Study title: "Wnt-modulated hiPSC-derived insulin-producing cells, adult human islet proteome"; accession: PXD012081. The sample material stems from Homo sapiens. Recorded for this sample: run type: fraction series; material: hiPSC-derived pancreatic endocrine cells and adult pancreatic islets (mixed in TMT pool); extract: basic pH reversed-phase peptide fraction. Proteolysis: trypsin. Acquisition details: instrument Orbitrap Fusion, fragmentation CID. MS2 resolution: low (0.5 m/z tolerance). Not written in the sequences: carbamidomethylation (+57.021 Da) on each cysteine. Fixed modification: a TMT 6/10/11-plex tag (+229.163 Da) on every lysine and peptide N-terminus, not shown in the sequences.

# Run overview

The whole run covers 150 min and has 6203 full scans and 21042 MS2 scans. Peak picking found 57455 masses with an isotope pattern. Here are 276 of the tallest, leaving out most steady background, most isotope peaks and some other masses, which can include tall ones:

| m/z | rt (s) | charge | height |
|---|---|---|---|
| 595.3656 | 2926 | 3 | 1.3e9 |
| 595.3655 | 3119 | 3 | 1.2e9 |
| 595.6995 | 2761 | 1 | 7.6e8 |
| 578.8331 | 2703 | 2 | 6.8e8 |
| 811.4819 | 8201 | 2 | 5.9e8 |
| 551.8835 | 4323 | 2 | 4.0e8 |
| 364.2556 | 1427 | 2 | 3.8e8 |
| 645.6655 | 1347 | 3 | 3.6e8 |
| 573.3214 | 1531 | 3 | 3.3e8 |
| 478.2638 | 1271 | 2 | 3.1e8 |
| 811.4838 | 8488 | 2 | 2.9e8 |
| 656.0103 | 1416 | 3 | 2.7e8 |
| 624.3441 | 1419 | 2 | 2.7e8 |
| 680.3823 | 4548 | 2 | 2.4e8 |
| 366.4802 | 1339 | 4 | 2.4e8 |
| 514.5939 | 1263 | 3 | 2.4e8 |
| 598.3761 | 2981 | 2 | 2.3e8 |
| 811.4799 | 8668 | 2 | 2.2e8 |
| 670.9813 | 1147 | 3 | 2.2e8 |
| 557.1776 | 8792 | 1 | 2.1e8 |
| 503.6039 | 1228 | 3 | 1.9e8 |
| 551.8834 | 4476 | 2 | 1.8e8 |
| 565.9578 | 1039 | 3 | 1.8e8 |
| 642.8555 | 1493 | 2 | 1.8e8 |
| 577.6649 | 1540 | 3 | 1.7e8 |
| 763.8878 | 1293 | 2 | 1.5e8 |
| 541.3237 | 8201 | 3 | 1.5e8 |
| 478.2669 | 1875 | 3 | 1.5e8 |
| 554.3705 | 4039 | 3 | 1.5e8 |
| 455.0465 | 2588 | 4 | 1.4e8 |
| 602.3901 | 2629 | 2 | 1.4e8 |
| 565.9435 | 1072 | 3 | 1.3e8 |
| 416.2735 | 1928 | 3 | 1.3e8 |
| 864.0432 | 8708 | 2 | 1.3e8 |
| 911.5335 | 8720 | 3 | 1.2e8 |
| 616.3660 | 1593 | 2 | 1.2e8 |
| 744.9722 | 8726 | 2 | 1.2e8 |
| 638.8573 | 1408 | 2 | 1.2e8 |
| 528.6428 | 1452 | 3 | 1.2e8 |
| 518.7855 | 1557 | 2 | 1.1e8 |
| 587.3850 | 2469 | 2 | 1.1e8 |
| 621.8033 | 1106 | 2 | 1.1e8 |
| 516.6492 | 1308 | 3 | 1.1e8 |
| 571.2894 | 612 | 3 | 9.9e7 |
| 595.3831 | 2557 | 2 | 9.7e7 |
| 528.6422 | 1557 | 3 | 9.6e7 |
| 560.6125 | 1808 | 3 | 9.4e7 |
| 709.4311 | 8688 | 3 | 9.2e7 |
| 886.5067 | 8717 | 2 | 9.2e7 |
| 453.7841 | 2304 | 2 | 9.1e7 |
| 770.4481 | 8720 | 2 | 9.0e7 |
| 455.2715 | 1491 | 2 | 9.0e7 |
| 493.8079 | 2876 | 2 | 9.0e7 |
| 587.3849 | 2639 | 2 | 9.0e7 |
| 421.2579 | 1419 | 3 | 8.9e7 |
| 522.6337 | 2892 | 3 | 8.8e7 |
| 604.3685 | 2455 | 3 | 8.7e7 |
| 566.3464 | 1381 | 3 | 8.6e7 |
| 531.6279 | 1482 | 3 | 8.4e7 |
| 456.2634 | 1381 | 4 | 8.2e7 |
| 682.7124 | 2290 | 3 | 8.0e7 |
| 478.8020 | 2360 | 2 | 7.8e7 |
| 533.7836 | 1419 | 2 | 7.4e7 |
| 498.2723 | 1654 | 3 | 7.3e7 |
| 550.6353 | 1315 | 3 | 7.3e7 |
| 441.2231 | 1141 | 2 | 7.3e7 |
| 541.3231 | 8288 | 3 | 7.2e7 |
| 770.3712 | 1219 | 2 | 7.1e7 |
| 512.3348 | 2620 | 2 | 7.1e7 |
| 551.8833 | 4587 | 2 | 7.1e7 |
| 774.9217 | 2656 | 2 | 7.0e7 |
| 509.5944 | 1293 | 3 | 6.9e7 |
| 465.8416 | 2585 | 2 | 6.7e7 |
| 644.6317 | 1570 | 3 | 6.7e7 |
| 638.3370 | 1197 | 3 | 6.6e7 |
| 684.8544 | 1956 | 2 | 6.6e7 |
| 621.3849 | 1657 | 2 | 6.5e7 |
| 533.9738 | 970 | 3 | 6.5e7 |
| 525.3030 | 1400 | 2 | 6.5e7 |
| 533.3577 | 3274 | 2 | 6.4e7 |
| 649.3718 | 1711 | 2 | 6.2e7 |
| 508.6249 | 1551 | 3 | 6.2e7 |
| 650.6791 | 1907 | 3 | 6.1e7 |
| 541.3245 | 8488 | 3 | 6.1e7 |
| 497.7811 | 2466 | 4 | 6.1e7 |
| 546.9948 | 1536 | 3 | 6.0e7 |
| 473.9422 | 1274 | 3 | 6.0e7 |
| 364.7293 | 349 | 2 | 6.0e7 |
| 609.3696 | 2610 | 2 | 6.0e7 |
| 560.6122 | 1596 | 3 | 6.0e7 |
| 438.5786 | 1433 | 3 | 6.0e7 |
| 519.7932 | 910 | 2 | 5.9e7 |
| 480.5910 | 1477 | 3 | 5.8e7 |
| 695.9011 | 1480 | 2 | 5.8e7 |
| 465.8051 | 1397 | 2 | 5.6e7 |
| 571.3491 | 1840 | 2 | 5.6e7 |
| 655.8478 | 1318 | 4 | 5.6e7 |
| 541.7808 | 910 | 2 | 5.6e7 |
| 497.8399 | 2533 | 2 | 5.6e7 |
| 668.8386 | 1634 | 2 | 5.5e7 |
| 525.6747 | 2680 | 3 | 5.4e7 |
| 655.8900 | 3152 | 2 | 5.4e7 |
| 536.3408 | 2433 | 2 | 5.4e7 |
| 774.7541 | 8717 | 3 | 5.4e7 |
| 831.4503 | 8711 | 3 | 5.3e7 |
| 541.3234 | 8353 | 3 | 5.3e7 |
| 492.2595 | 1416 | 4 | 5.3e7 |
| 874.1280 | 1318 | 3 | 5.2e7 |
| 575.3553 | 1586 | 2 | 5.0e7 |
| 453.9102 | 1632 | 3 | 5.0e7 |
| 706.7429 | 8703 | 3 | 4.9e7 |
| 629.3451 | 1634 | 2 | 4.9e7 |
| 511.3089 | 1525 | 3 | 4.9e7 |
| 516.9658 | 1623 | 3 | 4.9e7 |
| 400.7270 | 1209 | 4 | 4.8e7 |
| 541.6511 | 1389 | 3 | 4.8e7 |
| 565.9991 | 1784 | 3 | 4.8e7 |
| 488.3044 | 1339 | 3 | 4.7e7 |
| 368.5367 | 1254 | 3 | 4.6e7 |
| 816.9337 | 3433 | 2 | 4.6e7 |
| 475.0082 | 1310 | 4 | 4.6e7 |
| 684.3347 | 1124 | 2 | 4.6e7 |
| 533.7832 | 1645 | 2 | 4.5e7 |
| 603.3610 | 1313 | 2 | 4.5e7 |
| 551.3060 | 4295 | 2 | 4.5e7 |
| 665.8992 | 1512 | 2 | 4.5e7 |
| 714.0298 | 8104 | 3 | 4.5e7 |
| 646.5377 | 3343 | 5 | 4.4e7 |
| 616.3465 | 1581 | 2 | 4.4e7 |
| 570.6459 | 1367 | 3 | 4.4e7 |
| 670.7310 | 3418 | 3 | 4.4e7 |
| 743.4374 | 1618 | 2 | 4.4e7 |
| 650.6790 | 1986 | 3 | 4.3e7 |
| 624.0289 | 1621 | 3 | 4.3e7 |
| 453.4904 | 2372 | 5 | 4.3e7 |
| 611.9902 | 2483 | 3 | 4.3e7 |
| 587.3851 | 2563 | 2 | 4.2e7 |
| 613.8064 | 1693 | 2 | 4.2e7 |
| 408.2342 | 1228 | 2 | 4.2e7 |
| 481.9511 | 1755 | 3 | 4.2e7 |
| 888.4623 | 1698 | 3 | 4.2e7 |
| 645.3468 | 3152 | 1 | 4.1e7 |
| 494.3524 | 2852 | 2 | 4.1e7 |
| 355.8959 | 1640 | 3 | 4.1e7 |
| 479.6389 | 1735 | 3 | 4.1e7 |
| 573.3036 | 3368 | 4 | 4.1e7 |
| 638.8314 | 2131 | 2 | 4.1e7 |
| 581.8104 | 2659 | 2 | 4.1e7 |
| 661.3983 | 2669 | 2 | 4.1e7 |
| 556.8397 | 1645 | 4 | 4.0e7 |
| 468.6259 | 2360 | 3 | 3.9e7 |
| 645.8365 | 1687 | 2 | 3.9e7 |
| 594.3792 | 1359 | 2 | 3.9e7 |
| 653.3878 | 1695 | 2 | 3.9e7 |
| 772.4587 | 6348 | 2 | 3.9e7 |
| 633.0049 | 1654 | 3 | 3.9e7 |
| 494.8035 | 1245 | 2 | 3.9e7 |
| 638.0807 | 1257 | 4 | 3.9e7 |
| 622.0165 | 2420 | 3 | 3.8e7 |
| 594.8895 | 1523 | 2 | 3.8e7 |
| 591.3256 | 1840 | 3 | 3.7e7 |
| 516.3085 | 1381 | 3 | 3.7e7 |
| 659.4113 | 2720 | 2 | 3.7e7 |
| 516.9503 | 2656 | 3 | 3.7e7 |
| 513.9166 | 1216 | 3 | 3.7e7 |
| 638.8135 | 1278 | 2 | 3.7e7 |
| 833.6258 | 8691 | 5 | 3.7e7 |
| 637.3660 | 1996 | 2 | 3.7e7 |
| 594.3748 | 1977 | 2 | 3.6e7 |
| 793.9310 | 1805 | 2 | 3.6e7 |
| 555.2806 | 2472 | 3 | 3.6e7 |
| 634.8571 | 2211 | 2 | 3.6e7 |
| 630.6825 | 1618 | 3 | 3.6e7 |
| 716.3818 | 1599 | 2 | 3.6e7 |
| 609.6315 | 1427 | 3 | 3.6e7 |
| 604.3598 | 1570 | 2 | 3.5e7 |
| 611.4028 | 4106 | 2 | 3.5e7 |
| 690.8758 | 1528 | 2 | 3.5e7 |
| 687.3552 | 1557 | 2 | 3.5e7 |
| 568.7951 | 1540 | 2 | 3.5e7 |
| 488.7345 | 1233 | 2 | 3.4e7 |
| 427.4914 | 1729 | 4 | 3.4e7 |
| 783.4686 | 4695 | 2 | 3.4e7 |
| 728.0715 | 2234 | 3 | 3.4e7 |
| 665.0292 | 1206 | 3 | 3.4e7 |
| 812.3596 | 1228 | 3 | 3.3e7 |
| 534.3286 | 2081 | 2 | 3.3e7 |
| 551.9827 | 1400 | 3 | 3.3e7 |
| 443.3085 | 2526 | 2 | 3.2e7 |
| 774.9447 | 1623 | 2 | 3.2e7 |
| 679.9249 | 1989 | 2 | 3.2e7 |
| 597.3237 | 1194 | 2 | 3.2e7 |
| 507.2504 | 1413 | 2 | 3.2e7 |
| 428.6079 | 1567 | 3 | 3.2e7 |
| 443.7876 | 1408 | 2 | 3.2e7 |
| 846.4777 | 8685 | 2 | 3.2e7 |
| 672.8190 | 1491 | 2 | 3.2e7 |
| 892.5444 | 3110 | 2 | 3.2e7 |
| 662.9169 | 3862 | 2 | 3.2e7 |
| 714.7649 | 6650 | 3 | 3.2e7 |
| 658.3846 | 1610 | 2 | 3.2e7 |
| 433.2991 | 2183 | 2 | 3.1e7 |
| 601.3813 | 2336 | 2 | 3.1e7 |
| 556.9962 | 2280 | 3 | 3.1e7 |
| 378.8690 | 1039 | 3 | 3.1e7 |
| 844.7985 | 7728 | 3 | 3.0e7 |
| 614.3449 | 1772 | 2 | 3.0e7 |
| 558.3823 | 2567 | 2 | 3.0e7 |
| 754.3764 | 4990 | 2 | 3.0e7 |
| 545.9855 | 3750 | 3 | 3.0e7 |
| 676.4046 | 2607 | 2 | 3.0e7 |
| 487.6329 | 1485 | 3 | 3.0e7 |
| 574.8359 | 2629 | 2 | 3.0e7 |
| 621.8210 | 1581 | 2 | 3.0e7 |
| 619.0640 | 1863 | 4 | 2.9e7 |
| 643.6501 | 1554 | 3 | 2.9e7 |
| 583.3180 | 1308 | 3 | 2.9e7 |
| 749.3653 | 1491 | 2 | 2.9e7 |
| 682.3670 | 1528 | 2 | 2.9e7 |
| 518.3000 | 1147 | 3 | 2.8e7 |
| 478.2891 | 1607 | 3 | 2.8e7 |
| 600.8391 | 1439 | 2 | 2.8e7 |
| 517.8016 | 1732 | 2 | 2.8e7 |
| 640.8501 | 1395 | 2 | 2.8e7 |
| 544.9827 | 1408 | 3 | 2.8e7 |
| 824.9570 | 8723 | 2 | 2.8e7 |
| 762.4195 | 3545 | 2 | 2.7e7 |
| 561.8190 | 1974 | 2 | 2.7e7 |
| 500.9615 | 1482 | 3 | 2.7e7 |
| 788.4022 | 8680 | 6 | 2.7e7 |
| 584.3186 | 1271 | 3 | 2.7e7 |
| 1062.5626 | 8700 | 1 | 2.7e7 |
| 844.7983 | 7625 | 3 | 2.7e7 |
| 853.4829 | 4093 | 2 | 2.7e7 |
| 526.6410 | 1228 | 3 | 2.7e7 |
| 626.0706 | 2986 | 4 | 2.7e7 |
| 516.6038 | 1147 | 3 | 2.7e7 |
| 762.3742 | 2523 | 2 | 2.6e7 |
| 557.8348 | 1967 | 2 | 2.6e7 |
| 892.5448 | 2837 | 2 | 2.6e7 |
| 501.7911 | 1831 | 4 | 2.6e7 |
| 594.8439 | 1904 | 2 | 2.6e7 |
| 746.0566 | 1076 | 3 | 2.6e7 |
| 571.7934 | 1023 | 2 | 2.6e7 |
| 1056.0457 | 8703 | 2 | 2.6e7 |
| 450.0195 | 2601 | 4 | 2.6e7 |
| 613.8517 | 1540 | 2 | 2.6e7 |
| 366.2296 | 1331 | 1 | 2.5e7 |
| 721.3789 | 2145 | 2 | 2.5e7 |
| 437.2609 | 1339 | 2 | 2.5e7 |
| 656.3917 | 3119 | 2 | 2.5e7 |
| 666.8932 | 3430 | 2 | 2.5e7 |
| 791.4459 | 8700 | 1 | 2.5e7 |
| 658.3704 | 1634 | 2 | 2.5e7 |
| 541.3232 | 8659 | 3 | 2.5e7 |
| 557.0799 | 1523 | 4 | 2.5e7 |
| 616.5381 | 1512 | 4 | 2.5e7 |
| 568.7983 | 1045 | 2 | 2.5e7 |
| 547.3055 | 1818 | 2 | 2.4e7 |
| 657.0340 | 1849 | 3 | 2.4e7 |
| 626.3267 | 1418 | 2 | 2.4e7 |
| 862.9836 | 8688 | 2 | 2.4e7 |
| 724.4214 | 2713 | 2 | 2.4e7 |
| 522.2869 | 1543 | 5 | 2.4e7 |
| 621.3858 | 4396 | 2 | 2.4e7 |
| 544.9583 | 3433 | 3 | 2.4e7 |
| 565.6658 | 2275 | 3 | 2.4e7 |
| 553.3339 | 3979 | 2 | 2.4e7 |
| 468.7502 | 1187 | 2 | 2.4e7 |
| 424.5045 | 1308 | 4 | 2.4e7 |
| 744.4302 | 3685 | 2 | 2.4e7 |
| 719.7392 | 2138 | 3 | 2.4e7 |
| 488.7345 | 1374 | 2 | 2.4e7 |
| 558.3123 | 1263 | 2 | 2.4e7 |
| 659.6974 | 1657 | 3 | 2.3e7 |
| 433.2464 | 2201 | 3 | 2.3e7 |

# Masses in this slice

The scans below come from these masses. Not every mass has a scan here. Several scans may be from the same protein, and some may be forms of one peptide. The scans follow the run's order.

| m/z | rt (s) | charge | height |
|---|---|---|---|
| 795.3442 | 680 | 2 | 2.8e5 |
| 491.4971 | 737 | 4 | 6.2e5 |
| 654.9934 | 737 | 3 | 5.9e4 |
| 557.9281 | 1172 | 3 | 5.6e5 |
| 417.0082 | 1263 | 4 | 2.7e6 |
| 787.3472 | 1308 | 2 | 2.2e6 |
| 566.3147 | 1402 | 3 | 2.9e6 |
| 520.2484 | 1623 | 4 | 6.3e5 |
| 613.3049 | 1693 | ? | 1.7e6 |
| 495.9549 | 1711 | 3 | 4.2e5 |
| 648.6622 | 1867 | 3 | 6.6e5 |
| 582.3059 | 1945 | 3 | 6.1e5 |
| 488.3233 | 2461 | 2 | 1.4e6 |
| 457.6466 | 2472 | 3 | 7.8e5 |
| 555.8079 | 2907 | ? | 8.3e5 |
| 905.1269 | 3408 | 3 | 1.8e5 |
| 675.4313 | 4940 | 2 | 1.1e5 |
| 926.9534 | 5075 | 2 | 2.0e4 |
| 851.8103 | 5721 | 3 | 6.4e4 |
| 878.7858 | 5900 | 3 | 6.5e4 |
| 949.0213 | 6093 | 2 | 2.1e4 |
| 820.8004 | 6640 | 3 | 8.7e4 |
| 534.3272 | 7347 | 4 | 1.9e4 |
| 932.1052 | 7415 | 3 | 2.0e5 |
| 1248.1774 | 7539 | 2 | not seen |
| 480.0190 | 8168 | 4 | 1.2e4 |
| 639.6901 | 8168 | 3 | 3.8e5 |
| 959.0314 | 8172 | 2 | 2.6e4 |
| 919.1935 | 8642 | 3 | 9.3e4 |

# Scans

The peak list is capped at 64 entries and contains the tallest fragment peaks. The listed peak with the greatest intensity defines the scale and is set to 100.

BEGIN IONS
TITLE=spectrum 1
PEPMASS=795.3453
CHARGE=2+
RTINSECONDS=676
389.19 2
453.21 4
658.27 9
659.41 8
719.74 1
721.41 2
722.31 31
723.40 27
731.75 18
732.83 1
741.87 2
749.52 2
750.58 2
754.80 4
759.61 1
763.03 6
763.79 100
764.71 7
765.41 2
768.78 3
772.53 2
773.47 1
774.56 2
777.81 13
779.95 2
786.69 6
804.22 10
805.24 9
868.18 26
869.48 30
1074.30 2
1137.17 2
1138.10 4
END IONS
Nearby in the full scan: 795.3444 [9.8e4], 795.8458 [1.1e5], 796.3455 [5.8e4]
Assignment: TTSSM[Oxidation]DPGDM[Oxidation]MR
Reliability: very low, 30%
Other candidates: TTSSM[Oxidation]DPGDMM[Oxidation]R, very low, 25%
Source protein: MAP/microtubule affinity-regulating kinase 3 (MARK3, P27448), if the peptide is right
Fragment matches for the leading candidate:
y3+: 453.21
y6+: 722.31
b6+: 868.18
b9+: 1137.17

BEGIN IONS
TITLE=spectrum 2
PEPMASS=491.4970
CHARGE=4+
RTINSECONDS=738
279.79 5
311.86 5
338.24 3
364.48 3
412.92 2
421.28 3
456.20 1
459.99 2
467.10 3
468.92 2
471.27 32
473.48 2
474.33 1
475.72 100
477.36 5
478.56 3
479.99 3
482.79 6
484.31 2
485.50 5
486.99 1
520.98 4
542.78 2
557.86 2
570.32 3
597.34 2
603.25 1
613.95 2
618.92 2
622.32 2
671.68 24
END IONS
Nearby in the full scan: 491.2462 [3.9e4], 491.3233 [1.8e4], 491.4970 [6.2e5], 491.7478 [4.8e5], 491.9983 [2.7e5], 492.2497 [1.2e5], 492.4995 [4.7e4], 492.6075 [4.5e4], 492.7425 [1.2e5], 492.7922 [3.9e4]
Assignment: NVQRPESVSDHM[Oxidation]YR
Reliability: very high, 99%
Other candidates: -
Source protein: 5'-deoxynucleotidase HDDC2 (HDDC2, Q7Z4H3)
Fragment matches:
y2+: 338.24
b7++: 520.98
b9++: 613.95
b10++: 671.68

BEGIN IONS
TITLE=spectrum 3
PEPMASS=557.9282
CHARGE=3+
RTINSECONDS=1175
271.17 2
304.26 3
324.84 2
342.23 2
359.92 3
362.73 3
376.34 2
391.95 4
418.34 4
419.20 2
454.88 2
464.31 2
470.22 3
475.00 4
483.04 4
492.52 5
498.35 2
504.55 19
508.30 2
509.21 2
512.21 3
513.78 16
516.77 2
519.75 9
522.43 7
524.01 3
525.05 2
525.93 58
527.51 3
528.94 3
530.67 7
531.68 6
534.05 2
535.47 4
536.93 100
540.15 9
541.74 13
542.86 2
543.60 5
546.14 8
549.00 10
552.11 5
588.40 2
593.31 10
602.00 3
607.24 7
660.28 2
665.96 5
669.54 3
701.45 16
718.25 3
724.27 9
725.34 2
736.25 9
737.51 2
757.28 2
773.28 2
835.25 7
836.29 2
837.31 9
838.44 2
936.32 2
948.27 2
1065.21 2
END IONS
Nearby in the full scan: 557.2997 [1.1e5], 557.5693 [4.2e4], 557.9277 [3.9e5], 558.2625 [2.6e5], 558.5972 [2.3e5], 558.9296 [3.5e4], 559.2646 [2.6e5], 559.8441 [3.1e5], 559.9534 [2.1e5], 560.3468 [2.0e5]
Assignment: SM[Oxidation]EMLVEHQAHD
Reliability: very high, 99%
Other candidates: -
Source protein: 26S proteasome non-ATPase regulatory subunit 13 (PSMD13, Q9UNM6)
Fragment matches:
y3+: 342.23
y7++: 418.34
y4+: 470.22
b11+++: 513.78
y9++: 540.15
b3+: 593.31
y5+: 607.24
b9++: 665.96
b10++: 701.45
y6-H2O+: 718.25
b4+: 724.27
b4+ 13C: 725.34
y6+: 736.25
y7+: 835.25
y7+ 13C: 836.29
b5+: 837.31
b5+ 13C: 838.44

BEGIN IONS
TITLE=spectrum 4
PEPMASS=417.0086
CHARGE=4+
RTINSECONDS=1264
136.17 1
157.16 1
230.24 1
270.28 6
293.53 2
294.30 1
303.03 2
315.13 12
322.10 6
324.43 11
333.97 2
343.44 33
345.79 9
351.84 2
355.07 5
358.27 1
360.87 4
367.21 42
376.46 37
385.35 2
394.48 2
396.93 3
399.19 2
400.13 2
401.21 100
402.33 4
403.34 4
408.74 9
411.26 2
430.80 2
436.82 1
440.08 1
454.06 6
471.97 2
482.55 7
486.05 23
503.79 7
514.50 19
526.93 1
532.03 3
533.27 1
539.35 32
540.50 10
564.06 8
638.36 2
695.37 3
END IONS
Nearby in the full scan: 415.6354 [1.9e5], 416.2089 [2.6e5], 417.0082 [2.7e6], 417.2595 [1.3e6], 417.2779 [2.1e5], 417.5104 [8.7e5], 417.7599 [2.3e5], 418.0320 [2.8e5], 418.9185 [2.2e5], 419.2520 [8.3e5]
Assignment: KM[Oxidation]VHGVYK
Reliability: high, 95%
Other candidates: -
Source protein: NADH dehydrogenase [ubiquinone] 1 beta subcomplex subunit 6 (NDUFB6, O95139)
Fragment matches:
y2++: 270.28
b4+++: 324.43
b5+++: 343.44
y1+ or b6+++: 376.46
b4++: 486.05
b5++: 514.50
y2+: 539.35
y2+ 13C: 540.50
b6++: 564.06
y4+: 695.37

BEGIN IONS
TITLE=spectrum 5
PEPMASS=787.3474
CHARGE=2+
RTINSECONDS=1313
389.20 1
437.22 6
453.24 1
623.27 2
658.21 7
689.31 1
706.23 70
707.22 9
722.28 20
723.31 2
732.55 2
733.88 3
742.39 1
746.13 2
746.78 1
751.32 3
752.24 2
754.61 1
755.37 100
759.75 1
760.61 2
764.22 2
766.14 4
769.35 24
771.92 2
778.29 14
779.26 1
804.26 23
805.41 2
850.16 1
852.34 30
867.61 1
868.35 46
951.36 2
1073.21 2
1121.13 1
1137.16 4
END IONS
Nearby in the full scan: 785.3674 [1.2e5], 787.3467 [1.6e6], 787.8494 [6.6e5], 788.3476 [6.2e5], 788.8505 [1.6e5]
Assignment: TTSSM[Oxidation]DPGDMMR
Reliability: low, 60%
Other candidates: -
Source protein: MAP/microtubule affinity-regulating kinase 3 (MARK3, P27448), if the peptide is right
Fragment matches:
y3+: 437.22
y6+: 706.23
y6+ 13C: 707.22
precursor-H2O++: 778.29
y7-NH3+: 804.26
y7-NH3+ 13C: 805.41
b6+: 868.35
y8-NH3+: 951.36

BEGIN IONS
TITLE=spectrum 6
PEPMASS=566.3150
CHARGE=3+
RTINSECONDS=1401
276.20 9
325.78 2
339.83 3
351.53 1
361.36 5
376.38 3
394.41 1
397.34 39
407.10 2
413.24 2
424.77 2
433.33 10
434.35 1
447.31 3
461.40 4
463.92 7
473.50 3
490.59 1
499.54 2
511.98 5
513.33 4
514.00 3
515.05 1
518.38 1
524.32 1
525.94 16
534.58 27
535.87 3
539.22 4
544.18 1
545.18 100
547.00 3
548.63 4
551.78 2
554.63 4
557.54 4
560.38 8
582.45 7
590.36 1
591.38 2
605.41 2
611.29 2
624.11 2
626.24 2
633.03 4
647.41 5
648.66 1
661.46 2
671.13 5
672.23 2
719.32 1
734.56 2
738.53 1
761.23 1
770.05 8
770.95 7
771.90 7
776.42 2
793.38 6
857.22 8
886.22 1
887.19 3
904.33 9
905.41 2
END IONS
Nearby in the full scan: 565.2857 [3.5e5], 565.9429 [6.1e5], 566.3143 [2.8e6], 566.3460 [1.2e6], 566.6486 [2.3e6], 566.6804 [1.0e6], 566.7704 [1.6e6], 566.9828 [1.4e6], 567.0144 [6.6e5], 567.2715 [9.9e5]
Assignment: RYEDQELTGK
Reliability: very high, 99%
Other candidates: -
Source protein: Tyrosine-protein kinase BAZ1B (BAZ1B, Q9UIG0)
Fragment matches:
y1+: 376.38
b4++: 397.34
y2+: 433.33
y2+ 13C: 434.35
b5++: 461.40
b6++: 525.94
precursor-H2O+++: 560.38
b7++: 582.45
y4+: 647.41
b4+: 793.38
y6+ or b5-NH3+: 904.33

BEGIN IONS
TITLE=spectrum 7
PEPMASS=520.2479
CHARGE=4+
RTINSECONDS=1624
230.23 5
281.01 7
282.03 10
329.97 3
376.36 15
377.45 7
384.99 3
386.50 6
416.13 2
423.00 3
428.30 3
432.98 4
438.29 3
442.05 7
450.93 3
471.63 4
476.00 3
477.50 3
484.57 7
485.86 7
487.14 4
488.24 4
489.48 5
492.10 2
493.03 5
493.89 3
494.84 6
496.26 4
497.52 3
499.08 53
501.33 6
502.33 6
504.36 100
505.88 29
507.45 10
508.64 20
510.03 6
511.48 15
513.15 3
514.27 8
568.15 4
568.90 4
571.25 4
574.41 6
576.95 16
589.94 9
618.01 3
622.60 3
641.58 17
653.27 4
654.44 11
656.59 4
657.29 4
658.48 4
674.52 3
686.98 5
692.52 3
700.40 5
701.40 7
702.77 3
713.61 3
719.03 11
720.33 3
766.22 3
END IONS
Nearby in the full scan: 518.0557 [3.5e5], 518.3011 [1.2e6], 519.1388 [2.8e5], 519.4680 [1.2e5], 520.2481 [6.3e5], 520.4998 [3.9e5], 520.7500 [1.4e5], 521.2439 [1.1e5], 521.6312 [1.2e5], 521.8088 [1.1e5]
Assignment: EFM[Oxidation]LCHDEEHEK
Reliability: very high, 99%
Other candidates: -
Source protein: Dual specificity protein kinase CLK4 (CLK4, Q9HAZ1)
Fragment matches:
y1+: 376.36
y6++: 508.64
y7++: 576.95
b7++: 589.94
b3+: 653.27
b8++: 654.44
b9++: 719.03

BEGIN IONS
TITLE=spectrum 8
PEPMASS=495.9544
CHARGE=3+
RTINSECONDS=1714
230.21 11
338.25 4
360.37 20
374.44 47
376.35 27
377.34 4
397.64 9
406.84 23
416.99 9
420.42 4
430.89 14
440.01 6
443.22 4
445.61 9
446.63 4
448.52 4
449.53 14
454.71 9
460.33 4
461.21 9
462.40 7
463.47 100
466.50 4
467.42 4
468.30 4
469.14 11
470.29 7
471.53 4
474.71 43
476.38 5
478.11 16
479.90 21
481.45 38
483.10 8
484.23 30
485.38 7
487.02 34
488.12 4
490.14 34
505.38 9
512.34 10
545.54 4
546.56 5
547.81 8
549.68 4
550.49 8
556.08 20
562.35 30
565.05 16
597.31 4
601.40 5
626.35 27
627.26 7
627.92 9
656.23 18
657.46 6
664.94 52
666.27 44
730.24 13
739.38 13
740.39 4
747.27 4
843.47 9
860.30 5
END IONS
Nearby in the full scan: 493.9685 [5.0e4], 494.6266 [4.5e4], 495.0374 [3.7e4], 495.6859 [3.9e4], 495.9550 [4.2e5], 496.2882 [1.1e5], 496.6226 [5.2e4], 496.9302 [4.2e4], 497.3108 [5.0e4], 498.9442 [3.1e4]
Assignment: RTMEIYSK
Reliability: very high, 99%
Other candidates: -
Source protein: Replication factor C subunit 2 (RFC2, P35250)
Fragment matches:
b4++: 374.44
y1+: 376.35
y1+ 13C: 377.34
b5++: 430.89
y2+: 463.47
precursor-H2O+++: 490.14
b6++: 512.34
b7++: 556.08
b3-NH3+: 601.40
y3+: 626.35
y3+ 13C: 627.26
y4+: 739.38
y4+ 13C: 740.39
b4+: 747.27

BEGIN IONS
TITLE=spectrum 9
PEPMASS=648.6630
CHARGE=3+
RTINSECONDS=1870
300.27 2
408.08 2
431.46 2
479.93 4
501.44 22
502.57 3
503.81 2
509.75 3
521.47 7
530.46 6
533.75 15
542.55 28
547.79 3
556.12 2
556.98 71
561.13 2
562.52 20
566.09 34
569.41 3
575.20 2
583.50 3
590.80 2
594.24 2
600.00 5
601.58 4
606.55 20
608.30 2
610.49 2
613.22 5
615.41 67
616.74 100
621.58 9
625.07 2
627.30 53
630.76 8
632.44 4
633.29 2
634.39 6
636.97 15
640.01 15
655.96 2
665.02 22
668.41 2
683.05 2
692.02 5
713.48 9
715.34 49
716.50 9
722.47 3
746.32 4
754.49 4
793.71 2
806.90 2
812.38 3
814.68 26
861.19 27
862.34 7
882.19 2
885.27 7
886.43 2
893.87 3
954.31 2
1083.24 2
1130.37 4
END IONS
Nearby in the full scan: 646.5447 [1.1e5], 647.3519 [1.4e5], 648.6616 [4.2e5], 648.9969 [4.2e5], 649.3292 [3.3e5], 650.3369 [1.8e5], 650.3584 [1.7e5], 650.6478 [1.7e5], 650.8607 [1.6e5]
Assignment: M[Oxidation]GQPSDPTAVVDPQTR
Reliability: very high, 99%
Other candidates: -
Source protein: Choline dehydrogenase, mitochondrial (CHDH, Q8NE62)
Fragment matches:
y4+: 501.44
y4+ 13C: 502.57
b8++: 530.46
y10-H2O++ or y10-NH3++: 533.75
y10++: 542.55
b9-H2O++: 556.98
b3+: 562.52
b9++: 566.09
y11++: 600.00
b10-H2O++: 606.55
b10++: 615.41
y5+: 616.74
b11++: 665.02
y13++: 692.02
b12-H2O++: 713.48
y6+: 715.34
y6+ 13C: 716.50
b12++: 722.47
y7+: 814.68

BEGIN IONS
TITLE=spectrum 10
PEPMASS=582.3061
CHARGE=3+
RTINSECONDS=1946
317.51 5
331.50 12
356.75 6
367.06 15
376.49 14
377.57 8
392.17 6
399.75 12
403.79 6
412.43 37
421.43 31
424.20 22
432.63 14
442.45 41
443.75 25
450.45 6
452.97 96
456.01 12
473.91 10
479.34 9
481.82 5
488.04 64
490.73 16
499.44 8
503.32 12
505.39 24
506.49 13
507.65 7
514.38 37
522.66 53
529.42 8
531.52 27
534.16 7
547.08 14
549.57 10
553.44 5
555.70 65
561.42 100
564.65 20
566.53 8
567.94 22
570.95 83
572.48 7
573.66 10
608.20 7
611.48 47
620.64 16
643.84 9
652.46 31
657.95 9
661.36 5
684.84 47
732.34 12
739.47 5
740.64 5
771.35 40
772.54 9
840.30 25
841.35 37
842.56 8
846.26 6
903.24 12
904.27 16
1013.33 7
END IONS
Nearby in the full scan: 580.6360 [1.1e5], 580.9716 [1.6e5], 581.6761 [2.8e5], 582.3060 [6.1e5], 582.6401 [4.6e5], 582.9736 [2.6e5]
Assignment: M[Oxidation]HFANQSIEPLGR
Reliability: very high, 99%
Other candidates: -
Source protein: Cilia- and flagella-associated protein 36 (CFAP36, Q96G28)
Fragment matches:
b3++: 331.50
b4++: 367.06
y4+: 442.45
y8++: 450.45
b6++: 488.04
b2+: 514.38
b7++: 531.52
y5-H2O+: 553.44
b9++: 652.46
b3+: 661.36
y12++: 684.84
b4+: 732.34
y7+: 771.35
y7+ 13C: 772.54

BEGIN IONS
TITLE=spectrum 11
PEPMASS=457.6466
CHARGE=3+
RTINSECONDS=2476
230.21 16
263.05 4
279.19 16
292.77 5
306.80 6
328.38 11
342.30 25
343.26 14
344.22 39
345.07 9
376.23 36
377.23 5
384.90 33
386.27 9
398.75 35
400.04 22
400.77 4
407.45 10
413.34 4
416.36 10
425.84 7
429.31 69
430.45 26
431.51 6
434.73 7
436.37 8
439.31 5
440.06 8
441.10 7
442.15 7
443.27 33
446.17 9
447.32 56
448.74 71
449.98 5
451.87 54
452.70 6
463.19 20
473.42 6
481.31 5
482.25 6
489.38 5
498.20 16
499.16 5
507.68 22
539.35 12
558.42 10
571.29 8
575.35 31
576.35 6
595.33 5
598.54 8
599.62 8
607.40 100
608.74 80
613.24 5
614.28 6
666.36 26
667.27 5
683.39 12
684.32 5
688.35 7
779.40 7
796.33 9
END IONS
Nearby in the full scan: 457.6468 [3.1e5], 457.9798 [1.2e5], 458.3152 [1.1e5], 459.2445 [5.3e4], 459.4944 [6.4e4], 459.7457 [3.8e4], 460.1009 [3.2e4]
Assignment: RLLAIQAK
Reliability: very high, 99%
Other candidates: -
Source protein: Tyrosine-protein kinase BAZ1B (BAZ1B, Q9UIG0)
Fragment matches:
b4++: 342.30
y1+: 376.23
y1+ 13C: 377.23
b1+: 386.27
b5++: 398.75
y2-H2O+: 429.31
y2-H2O+ 13C: 430.45
y2+: 447.32
precursor-H2O+++: 451.87
b6++: 463.19
b2-H2O+: 481.31
b2-NH3+: 482.25
b7++: 498.20
y3+: 575.35
y3+ 13C: 576.35
b4+: 683.39
b4+ 13C: 684.32
y4+: 688.35
b5+: 796.33

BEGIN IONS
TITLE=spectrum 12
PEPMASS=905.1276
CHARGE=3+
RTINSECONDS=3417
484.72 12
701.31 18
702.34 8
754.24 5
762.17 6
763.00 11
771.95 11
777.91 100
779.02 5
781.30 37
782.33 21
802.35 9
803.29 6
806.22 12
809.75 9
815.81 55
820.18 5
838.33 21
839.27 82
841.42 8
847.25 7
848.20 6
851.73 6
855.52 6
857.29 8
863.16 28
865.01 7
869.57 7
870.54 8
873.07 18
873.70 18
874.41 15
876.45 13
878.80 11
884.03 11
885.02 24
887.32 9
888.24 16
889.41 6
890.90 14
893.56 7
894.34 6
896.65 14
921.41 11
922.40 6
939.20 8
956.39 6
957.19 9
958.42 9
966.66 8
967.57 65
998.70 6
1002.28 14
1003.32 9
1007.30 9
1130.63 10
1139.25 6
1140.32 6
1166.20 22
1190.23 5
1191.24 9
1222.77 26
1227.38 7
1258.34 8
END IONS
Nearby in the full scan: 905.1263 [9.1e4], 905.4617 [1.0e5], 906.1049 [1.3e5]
Assignment: TATYN[Deamidated]GPPASPSLSHEATPLSQTR
Reliability: moderate, 70%
Other candidates: -
Source protein: MAP/microtubule affinity-regulating kinase 3 (MARK3, P27448), if the peptide is right
Fragment matches:
y6+: 701.31
y6+ 13C: 702.34
y14++: 762.17
b5+: 781.30
b5+ 13C: 782.33
y7+: 802.35
y7+ 13C: 803.29
y15++: 806.22
b6+: 838.33
y16++: 841.42
y8-H2O+: 855.52
b16++: 921.41
b17++: 956.39
y9+: 1002.28
y9+ 13C: 1003.32
b18++: 1007.30

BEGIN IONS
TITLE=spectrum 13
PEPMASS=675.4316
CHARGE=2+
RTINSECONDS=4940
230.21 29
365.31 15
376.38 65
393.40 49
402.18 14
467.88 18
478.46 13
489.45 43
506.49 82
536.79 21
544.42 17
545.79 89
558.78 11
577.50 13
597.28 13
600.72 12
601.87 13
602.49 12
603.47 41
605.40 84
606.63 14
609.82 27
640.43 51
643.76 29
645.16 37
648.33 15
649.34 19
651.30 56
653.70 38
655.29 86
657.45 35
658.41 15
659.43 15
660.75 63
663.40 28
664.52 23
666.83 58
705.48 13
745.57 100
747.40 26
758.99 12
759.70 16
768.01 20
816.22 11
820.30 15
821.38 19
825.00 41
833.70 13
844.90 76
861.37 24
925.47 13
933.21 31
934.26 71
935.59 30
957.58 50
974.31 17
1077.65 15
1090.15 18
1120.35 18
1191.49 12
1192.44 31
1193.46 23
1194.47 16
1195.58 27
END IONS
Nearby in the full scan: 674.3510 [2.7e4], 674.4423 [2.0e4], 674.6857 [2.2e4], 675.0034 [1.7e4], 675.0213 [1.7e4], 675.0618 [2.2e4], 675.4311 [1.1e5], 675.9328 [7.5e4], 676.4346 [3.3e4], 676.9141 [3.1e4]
Assignment: YLVAANLK
Reliability: very high, 98%
Other candidates: -
Source protein: DNA topoisomerase 2-binding protein 1 (TOPBP1, Q92547)
Fragment matches:
a1+: 365.31
y1+: 376.38
b1+: 393.40
a2+: 478.46
y2+: 489.45
b2+: 506.49
a3+: 577.50
y3+: 603.47
b3+: 605.40
precursor-H2O++: 666.83
y5+: 745.57
b5+: 747.40
y6+: 844.90
y7+: 957.58

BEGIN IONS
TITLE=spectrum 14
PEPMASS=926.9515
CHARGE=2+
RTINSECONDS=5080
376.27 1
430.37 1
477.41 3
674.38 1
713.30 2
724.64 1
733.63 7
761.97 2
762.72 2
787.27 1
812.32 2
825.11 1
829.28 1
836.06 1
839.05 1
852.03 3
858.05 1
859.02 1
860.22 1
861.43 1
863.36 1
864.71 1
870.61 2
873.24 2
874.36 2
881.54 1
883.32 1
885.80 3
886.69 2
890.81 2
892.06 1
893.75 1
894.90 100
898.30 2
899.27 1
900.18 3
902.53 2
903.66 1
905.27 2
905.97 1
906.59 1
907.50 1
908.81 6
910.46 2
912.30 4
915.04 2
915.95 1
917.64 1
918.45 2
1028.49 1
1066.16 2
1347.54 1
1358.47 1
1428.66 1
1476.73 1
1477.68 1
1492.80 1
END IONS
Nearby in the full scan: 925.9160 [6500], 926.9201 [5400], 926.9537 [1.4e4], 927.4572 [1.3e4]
Assignment: M[Oxidation]EASCLELALEGER
Reliability: high, 90%
Other candidates: -
Source protein: G-protein-signaling modulator 1 (GPSM1, Q86YR5) (or a close relative)
Fragment matches: none

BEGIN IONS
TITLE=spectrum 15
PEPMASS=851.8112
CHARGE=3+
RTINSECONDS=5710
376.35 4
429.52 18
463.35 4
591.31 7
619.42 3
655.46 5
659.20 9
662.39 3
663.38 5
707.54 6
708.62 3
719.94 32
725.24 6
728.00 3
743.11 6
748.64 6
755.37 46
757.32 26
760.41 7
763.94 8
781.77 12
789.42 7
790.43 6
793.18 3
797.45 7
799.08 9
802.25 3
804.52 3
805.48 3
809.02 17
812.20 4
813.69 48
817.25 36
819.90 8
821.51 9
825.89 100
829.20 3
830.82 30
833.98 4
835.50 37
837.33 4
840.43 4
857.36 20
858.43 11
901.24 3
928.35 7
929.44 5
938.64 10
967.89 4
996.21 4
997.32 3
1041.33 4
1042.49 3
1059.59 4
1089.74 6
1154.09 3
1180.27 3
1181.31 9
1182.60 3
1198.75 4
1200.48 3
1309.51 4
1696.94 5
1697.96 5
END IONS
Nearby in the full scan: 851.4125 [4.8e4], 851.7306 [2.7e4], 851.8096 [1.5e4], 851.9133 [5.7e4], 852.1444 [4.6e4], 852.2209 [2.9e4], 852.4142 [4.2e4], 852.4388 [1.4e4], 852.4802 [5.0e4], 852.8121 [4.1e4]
Assignment: SLRPEM[Oxidation]ENNPVLAPPSLSK
Reliability: very high, 99%
Other candidates: -
Source protein: Insulin-like growth factor 1 receptor (IGF1R, P08069)
Fragment matches:
y6++: 429.52
y2+: 463.35
y10++: 619.42
b9++: 659.20
y4+: 663.38
b11++: 757.32
y5+: 760.41
b5+: 812.20
b12++: 813.69
y6+: 857.36
y6+ 13C: 858.43
y7+: 928.35
y8+: 1041.33
y8+ 13C: 1042.49
b18++: 1089.74
b13+: 1696.94
b13+ 13C: 1697.96

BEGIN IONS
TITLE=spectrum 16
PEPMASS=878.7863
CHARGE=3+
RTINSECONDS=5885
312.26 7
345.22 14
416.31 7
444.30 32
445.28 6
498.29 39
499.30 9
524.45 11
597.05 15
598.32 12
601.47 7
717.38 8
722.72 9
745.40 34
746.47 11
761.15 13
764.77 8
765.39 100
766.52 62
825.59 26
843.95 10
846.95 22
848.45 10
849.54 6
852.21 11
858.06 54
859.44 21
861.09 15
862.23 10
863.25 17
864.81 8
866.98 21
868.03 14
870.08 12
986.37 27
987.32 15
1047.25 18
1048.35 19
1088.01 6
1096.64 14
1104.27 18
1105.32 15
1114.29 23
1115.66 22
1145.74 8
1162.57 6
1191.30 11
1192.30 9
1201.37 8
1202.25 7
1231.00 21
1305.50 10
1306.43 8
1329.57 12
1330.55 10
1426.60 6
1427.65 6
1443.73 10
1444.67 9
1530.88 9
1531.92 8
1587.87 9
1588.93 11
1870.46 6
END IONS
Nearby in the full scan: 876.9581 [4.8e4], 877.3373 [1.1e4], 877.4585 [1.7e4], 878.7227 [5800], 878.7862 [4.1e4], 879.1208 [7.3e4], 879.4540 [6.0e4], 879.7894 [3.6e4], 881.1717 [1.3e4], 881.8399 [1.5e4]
Assignment: DVPGFLQQSQNSGPGQPAVWHR
Reliability: very high, 99%
Other candidates: -
Source protein: 26S proteasome non-ATPase regulatory subunit 13 (PSMD13, Q9UNM6)
Fragment matches:
y2+: 312.26
b1+: 345.22
a2+: 416.31
b2+: 444.30
b2+ 13C: 445.28
y3+: 498.29
y3+ 13C: 499.30
y9++: 524.45
y4+: 597.05
b4+: 598.32
b11++: 722.72
b5+: 745.40
b5+ 13C: 746.47
y14++: 761.15
y6+: 765.39
y6+ 13C: 766.52
b6+: 858.06
b7+: 986.37
b7+ 13C: 987.32
y9+ or y19++: 1047.25
y10+: 1104.27
y10+ 13C: 1105.32
b8+: 1114.29
y21++: 1145.74
b20++: 1162.57
y11+: 1191.30
y11+ 13C: 1192.30
b9+: 1201.37
b9+ 13C: 1202.25
b21++: 1231.00
y12+: 1305.50
y12+ 13C: 1306.43
b10+: 1329.57
b10+ 13C: 1330.55
b11-NH3+: 1426.60
b11+: 1443.73
b11+ 13C: 1444.67
b13+: 1587.87
b13+ 13C: 1588.93

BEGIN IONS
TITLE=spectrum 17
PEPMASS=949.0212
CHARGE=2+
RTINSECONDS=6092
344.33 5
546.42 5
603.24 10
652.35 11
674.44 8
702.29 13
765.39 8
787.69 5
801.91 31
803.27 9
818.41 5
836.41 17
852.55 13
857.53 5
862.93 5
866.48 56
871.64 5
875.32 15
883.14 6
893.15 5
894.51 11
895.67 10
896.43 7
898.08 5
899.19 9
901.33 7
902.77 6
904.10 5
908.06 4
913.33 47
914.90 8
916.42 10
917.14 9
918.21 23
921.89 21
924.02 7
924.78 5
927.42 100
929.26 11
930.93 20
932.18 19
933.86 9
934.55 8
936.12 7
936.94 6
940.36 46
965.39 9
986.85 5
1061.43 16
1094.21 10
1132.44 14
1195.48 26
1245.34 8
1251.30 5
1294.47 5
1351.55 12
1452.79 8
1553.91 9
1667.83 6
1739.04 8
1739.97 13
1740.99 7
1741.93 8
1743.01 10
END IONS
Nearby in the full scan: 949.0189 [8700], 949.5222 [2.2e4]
Assignment: NTTGVTEEALKEF
Reliability: very high, 99%
Other candidates: -
Source protein: Spectrin alpha chain, non-erythrocytic 1 (SPTAN1, Q13813)
Fragment matches:
b4+: 603.24
y3+: 652.35
a5+: 674.44
b5+: 702.29
y4+: 765.39
b11++: 801.91
b6+: 803.27
y5-H2O+: 818.41
y5+: 836.41
b12++: 866.48
precursor-H2O++: 940.36
y6+: 965.39
b8+: 1061.43
b9+: 1132.44
y8+: 1195.48
y9+: 1294.47
y10+: 1351.55
y11+: 1452.79
y12+: 1553.91

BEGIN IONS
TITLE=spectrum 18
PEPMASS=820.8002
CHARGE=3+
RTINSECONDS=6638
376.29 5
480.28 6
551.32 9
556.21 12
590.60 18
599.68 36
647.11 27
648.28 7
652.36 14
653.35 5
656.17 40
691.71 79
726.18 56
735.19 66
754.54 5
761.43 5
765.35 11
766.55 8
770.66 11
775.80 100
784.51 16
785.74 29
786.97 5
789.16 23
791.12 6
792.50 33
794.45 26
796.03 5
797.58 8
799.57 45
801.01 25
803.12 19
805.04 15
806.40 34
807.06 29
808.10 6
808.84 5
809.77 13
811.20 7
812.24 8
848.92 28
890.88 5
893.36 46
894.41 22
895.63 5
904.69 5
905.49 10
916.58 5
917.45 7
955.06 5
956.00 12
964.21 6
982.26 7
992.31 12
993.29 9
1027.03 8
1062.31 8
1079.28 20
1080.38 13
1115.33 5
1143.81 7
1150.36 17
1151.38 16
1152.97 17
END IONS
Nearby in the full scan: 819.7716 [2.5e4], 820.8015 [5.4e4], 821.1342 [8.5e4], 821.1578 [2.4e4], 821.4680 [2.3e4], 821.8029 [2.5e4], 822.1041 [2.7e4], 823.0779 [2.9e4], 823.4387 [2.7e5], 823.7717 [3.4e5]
Assignment: KAYSTTSIASVAGLTAAAYR
Reliability: very high, 99%
Other candidates: -
Source protein: NADH dehydrogenase [ubiquinone] 1 alpha subcomplex subunit 11 (NDUFA11, Q86Y39)
Fragment matches:
y5+: 551.32
b7++: 599.68
y6+: 652.36
y6+ 13C: 653.35
b8++: 656.17
b9++: 691.71
y15++: 726.18
b10++: 735.19
y7+: 765.35
b11++: 784.51
b13++: 848.92
y9+: 893.36
y9+ 13C: 894.41
b15++: 956.00
y10+: 992.31
y10+ 13C: 993.29
b17++: 1027.03
y11+: 1079.28
y11+ 13C: 1080.38
y12+: 1150.36

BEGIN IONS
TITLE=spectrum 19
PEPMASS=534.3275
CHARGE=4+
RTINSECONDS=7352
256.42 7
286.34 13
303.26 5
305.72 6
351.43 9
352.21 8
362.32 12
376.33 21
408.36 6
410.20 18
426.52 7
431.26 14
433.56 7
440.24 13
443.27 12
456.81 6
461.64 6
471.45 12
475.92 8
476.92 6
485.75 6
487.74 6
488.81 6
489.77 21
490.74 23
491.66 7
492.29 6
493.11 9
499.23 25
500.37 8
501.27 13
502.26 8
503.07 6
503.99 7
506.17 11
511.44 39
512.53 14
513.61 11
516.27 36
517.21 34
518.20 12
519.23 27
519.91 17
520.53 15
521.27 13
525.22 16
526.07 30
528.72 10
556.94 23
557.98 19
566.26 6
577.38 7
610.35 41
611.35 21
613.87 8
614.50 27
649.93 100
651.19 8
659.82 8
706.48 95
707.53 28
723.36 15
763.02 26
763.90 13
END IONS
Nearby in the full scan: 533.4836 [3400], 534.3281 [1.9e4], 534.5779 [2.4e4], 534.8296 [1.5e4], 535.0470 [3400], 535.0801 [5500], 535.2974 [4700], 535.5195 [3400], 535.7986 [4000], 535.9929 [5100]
Assignment: NKGQDLLALIVAQHR
Reliability: very high, 99%
Other candidates: -
Source protein: Chromodomain-helicase-DNA-binding protein 1-like (CHD1L, Q86WJ1)
Fragment matches:
b2++: 351.43
y3+: 440.24
b5++: 501.27
y5+: 610.35
y5+ 13C: 611.35
b7++: 614.50
b8++: 649.93
b9++: 706.48
y6+: 723.36
b10++: 763.02

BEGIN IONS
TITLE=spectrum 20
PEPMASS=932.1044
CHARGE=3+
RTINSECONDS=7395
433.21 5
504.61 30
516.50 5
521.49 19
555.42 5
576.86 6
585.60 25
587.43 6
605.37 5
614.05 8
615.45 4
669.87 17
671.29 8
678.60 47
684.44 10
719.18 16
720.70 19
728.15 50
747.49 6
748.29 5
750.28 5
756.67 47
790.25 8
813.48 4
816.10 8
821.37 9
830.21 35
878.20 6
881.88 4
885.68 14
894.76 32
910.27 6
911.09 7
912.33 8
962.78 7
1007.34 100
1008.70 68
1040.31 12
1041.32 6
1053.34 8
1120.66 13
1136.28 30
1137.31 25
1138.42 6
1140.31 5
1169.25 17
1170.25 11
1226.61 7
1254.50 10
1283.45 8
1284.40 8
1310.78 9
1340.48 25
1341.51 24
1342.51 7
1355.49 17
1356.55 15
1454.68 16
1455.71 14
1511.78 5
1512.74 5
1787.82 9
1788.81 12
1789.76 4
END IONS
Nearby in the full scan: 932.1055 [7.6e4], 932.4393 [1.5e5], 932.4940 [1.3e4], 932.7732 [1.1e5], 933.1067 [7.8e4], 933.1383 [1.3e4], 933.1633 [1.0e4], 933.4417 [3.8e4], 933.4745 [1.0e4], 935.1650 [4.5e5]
Assignment: YQYGGNQEGEVGFEPCYAEVLR
Reliability: very high, 99%
Other candidates: -
Source protein: Nucleoside diphosphate phosphatase ENTPD5 (ENTPD5, O75356)
Fragment matches:
y5+: 587.43
y11++: 671.29
b3+: 684.44
b11-H2O++ or b11-NH3++: 719.18
y12++: 720.70
b11++: 728.15
y6+: 750.28
b12++: 756.67
y14++: 813.48
b13++: 830.21
b14++: 894.76
y7+: 910.27
b6+: 912.33
y8+: 1007.34
b7+: 1040.31
b7+ 13C: 1041.32
y9+: 1136.28
b8+: 1169.25
b8+ 13C: 1170.25
b9+: 1226.61
b20++: 1254.50
y10+: 1283.45
y10+ 13C: 1284.40
b21++: 1310.78
y11+: 1340.48
y11+ 13C: 1341.51
b10+: 1355.49
b10+ 13C: 1356.55
b11+: 1454.68
b11+ 13C: 1455.71
b12+: 1511.78
b14+: 1787.82
b14+ 13C: 1788.81

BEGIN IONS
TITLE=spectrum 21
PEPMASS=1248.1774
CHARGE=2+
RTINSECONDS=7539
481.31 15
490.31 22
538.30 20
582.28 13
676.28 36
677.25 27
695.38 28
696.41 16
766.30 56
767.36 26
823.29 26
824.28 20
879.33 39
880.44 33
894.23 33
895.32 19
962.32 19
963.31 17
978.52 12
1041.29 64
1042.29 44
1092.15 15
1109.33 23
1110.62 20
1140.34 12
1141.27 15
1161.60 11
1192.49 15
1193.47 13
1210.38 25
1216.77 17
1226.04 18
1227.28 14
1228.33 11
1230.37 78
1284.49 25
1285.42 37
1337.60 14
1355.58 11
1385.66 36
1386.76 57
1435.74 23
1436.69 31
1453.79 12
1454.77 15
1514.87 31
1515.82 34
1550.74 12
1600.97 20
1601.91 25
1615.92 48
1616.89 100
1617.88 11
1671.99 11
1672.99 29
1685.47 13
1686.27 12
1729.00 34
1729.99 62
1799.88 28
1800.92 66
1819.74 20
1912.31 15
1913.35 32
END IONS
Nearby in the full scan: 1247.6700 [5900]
Assignment: NHTLALTETGSVFAFGENK with an M+1 precursor
Reliability: very high, 99%
Other candidates: -
Source protein: Protein RCC2 (RCC2, Q9P258)
Fragment matches:
b2+: 481.31
y2+: 490.31
b3+: 582.28
y4+: 676.28
b4+: 695.38
b4+ 13C: 696.41
b5+: 766.30
b5+ 13C: 767.36
y5+: 823.29
b6+: 879.33
y6+: 894.23
y6+ 13C: 895.32
b7-H2O+: 962.32
y7+: 1041.29
y7+ 13C: 1042.29
b8+: 1109.33
y8+: 1140.34
b9-H2O+: 1192.49
b9-H2O+ 13C: 1193.47
y10+: 1284.49
b11-NH3+: 1337.60
y11+: 1385.66
b12-H2O+: 1435.74
b12-NH3+: 1436.69
b12+: 1453.79
y12+: 1514.87
y12+ 13C: 1515.82
b13+: 1600.97
y13+: 1615.92
b14+: 1671.99
y14+: 1729.00
y15+: 1799.88
b15-H2O+: 1800.92

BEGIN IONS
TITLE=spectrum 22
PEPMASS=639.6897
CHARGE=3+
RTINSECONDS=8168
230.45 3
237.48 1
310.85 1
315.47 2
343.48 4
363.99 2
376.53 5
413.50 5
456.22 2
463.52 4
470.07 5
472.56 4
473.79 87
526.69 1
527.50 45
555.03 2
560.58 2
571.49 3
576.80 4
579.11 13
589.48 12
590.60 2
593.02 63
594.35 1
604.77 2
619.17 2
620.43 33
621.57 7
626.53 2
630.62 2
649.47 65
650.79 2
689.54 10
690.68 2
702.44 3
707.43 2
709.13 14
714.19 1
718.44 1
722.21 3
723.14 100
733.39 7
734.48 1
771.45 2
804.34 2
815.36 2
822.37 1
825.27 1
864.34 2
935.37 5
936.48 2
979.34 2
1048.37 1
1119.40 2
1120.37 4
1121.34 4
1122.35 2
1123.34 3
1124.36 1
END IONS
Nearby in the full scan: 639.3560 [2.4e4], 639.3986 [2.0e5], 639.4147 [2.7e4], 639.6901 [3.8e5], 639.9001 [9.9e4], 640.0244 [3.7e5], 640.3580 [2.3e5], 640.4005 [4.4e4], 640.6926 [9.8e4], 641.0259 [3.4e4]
Assignment: ETHEVLDMLFPK
Reliability: very high, 99%
Other candidates: -
Source protein: RUS family member 1 (RUSF1, Q96GQ5)
Fragment matches:
y1+: 376.53
b5++: 413.50
b6++: 470.07
y2+: 473.79
b7++: 527.50
b8++: 593.02
y3+: 620.43
y3+ 13C: 621.57
b9++: 649.47
b10++: 723.14

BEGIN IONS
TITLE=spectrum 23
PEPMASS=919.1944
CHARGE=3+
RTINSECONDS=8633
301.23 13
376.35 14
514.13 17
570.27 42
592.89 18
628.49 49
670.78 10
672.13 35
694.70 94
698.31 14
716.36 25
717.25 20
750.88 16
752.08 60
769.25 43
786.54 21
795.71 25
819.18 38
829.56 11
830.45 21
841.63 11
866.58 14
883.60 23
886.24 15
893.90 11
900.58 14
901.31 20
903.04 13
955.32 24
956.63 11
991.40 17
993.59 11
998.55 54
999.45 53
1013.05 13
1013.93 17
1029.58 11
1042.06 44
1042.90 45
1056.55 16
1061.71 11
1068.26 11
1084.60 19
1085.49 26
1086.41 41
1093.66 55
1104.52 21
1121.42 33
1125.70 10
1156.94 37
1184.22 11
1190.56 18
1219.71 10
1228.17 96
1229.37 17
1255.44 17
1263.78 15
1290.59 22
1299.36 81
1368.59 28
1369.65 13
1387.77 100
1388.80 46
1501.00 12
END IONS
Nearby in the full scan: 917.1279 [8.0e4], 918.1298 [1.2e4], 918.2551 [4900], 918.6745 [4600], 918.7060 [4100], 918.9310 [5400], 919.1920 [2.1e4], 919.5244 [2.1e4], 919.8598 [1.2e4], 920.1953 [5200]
Assignment: APGDQAWTQALPSVIKEEK
Reliability: very high, 99%
Other candidates: -
Source protein: D-glutamate cyclase, mitochondrial (DGLUCY, Q7Z3D6)
Fragment matches:
b1+: 301.23
y1+: 376.35
b4+: 570.27
b9++: 592.89
b10++: 628.49
b5+: 698.31
y9++: 750.88
b6+: 769.25
y10++: 786.54
y18+++: 819.18
y11-H2O++: 841.63
y12++: 901.31
b7+: 955.32
y4+: 991.40
y14++: 1029.58
b8+: 1056.55
b16++: 1061.71
y15-H2O++: 1084.60
y15++: 1093.66
y5+: 1104.52
b18++: 1190.56
y18++: 1228.17
b10+: 1255.44
y7+: 1290.59
b11+: 1368.59
b11+ 13C: 1369.65
y8+: 1387.77
y8+ 13C: 1388.80
y9+: 1501.00

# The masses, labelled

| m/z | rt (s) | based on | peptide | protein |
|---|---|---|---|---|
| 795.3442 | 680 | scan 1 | TTSSM[Oxidation]DPGDM[Oxidation]MR (only a guess) | MARK3, if the peptide is right |
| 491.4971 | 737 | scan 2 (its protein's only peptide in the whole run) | NVQRPESVSDHM[Oxidation]YR | HDDC2 (rests on one peptide) |
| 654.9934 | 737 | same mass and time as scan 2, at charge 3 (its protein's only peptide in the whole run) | NVQRPESVSDHM[Oxidation]YR | HDDC2 (rests on one peptide) |
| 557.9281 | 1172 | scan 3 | SM[Oxidation]EMLVEHQAHD | PSMD13 |
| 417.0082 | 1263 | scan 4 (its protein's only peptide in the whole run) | KM[Oxidation]VHGVYK | NDUFB6 (rests on one peptide) |
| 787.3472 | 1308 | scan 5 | TTSSM[Oxidation]DPGDMMR (uncertain) | MARK3, if the peptide is right |
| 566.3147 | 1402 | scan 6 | RYEDQELTGK | BAZ1B |
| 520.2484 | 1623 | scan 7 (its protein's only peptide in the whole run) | EFM[Oxidation]LCHDEEHEK | CLK4 (rests on one peptide) |
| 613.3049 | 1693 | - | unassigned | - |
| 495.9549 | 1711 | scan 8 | RTMEIYSK | RFC2 |
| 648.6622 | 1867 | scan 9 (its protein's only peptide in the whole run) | M[Oxidation]GQPSDPTAVVDPQTR | CHDH (rests on one peptide) |
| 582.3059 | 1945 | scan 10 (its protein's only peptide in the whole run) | M[Oxidation]HFANQSIEPLGR | CFAP36 (rests on one peptide) |
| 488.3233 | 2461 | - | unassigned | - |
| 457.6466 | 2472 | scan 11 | RLLAIQAK | BAZ1B |
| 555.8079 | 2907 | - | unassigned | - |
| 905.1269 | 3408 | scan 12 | TATYN[Deamidated]GPPASPSLSHEATPLSQTR (uncertain) | MARK3, if the peptide is right |
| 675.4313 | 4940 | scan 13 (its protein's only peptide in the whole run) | YLVAANLK | TOPBP1 (rests on one peptide) |
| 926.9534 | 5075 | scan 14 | M[Oxidation]EASCLELALEGER | GPSM1 (or a close relative) |
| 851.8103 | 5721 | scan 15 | SLRPEM[Oxidation]ENNPVLAPPSLSK | IGF1R |
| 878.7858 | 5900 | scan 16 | DVPGFLQQSQNSGPGQPAVWHR | PSMD13 |
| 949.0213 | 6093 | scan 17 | NTTGVTEEALKEF | SPTAN1 |
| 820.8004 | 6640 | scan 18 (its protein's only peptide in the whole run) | KAYSTTSIASVAGLTAAAYR | NDUFA11 (rests on one peptide) |
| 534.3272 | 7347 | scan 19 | NKGQDLLALIVAQHR | CHD1L |
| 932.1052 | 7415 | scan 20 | YQYGGNQEGEVGFEPCYAEVLR | ENTPD5 |
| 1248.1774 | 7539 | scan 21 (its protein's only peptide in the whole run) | NHTLALTETGSVFAFGENK with an M+1 precursor | RCC2 (rests on one peptide) |
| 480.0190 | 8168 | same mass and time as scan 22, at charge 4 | ETHEVLDMLFPK | RUSF1 |
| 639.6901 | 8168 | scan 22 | ETHEVLDMLFPK | RUSF1 |
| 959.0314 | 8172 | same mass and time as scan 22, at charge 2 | ETHEVLDMLFPK | RUSF1 |
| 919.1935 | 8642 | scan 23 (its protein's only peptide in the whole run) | APGDQAWTQALPSVIKEEK | DGLUCY (rests on one peptide) |

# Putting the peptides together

- Scans 3 and 16: 2 peptides of 26S proteasome non-ATPase regulatory subunit 13 (PSMD13, Q9UNM6). These scans cover residues 3-24 and 362-373 of its 376 residues.
- Scans 6 and 11: 2 peptides of Tyrosine-protein kinase BAZ1B (BAZ1B, Q9UIG0). These scans cover residues 579-588 and 846-853 of its 1483 residues.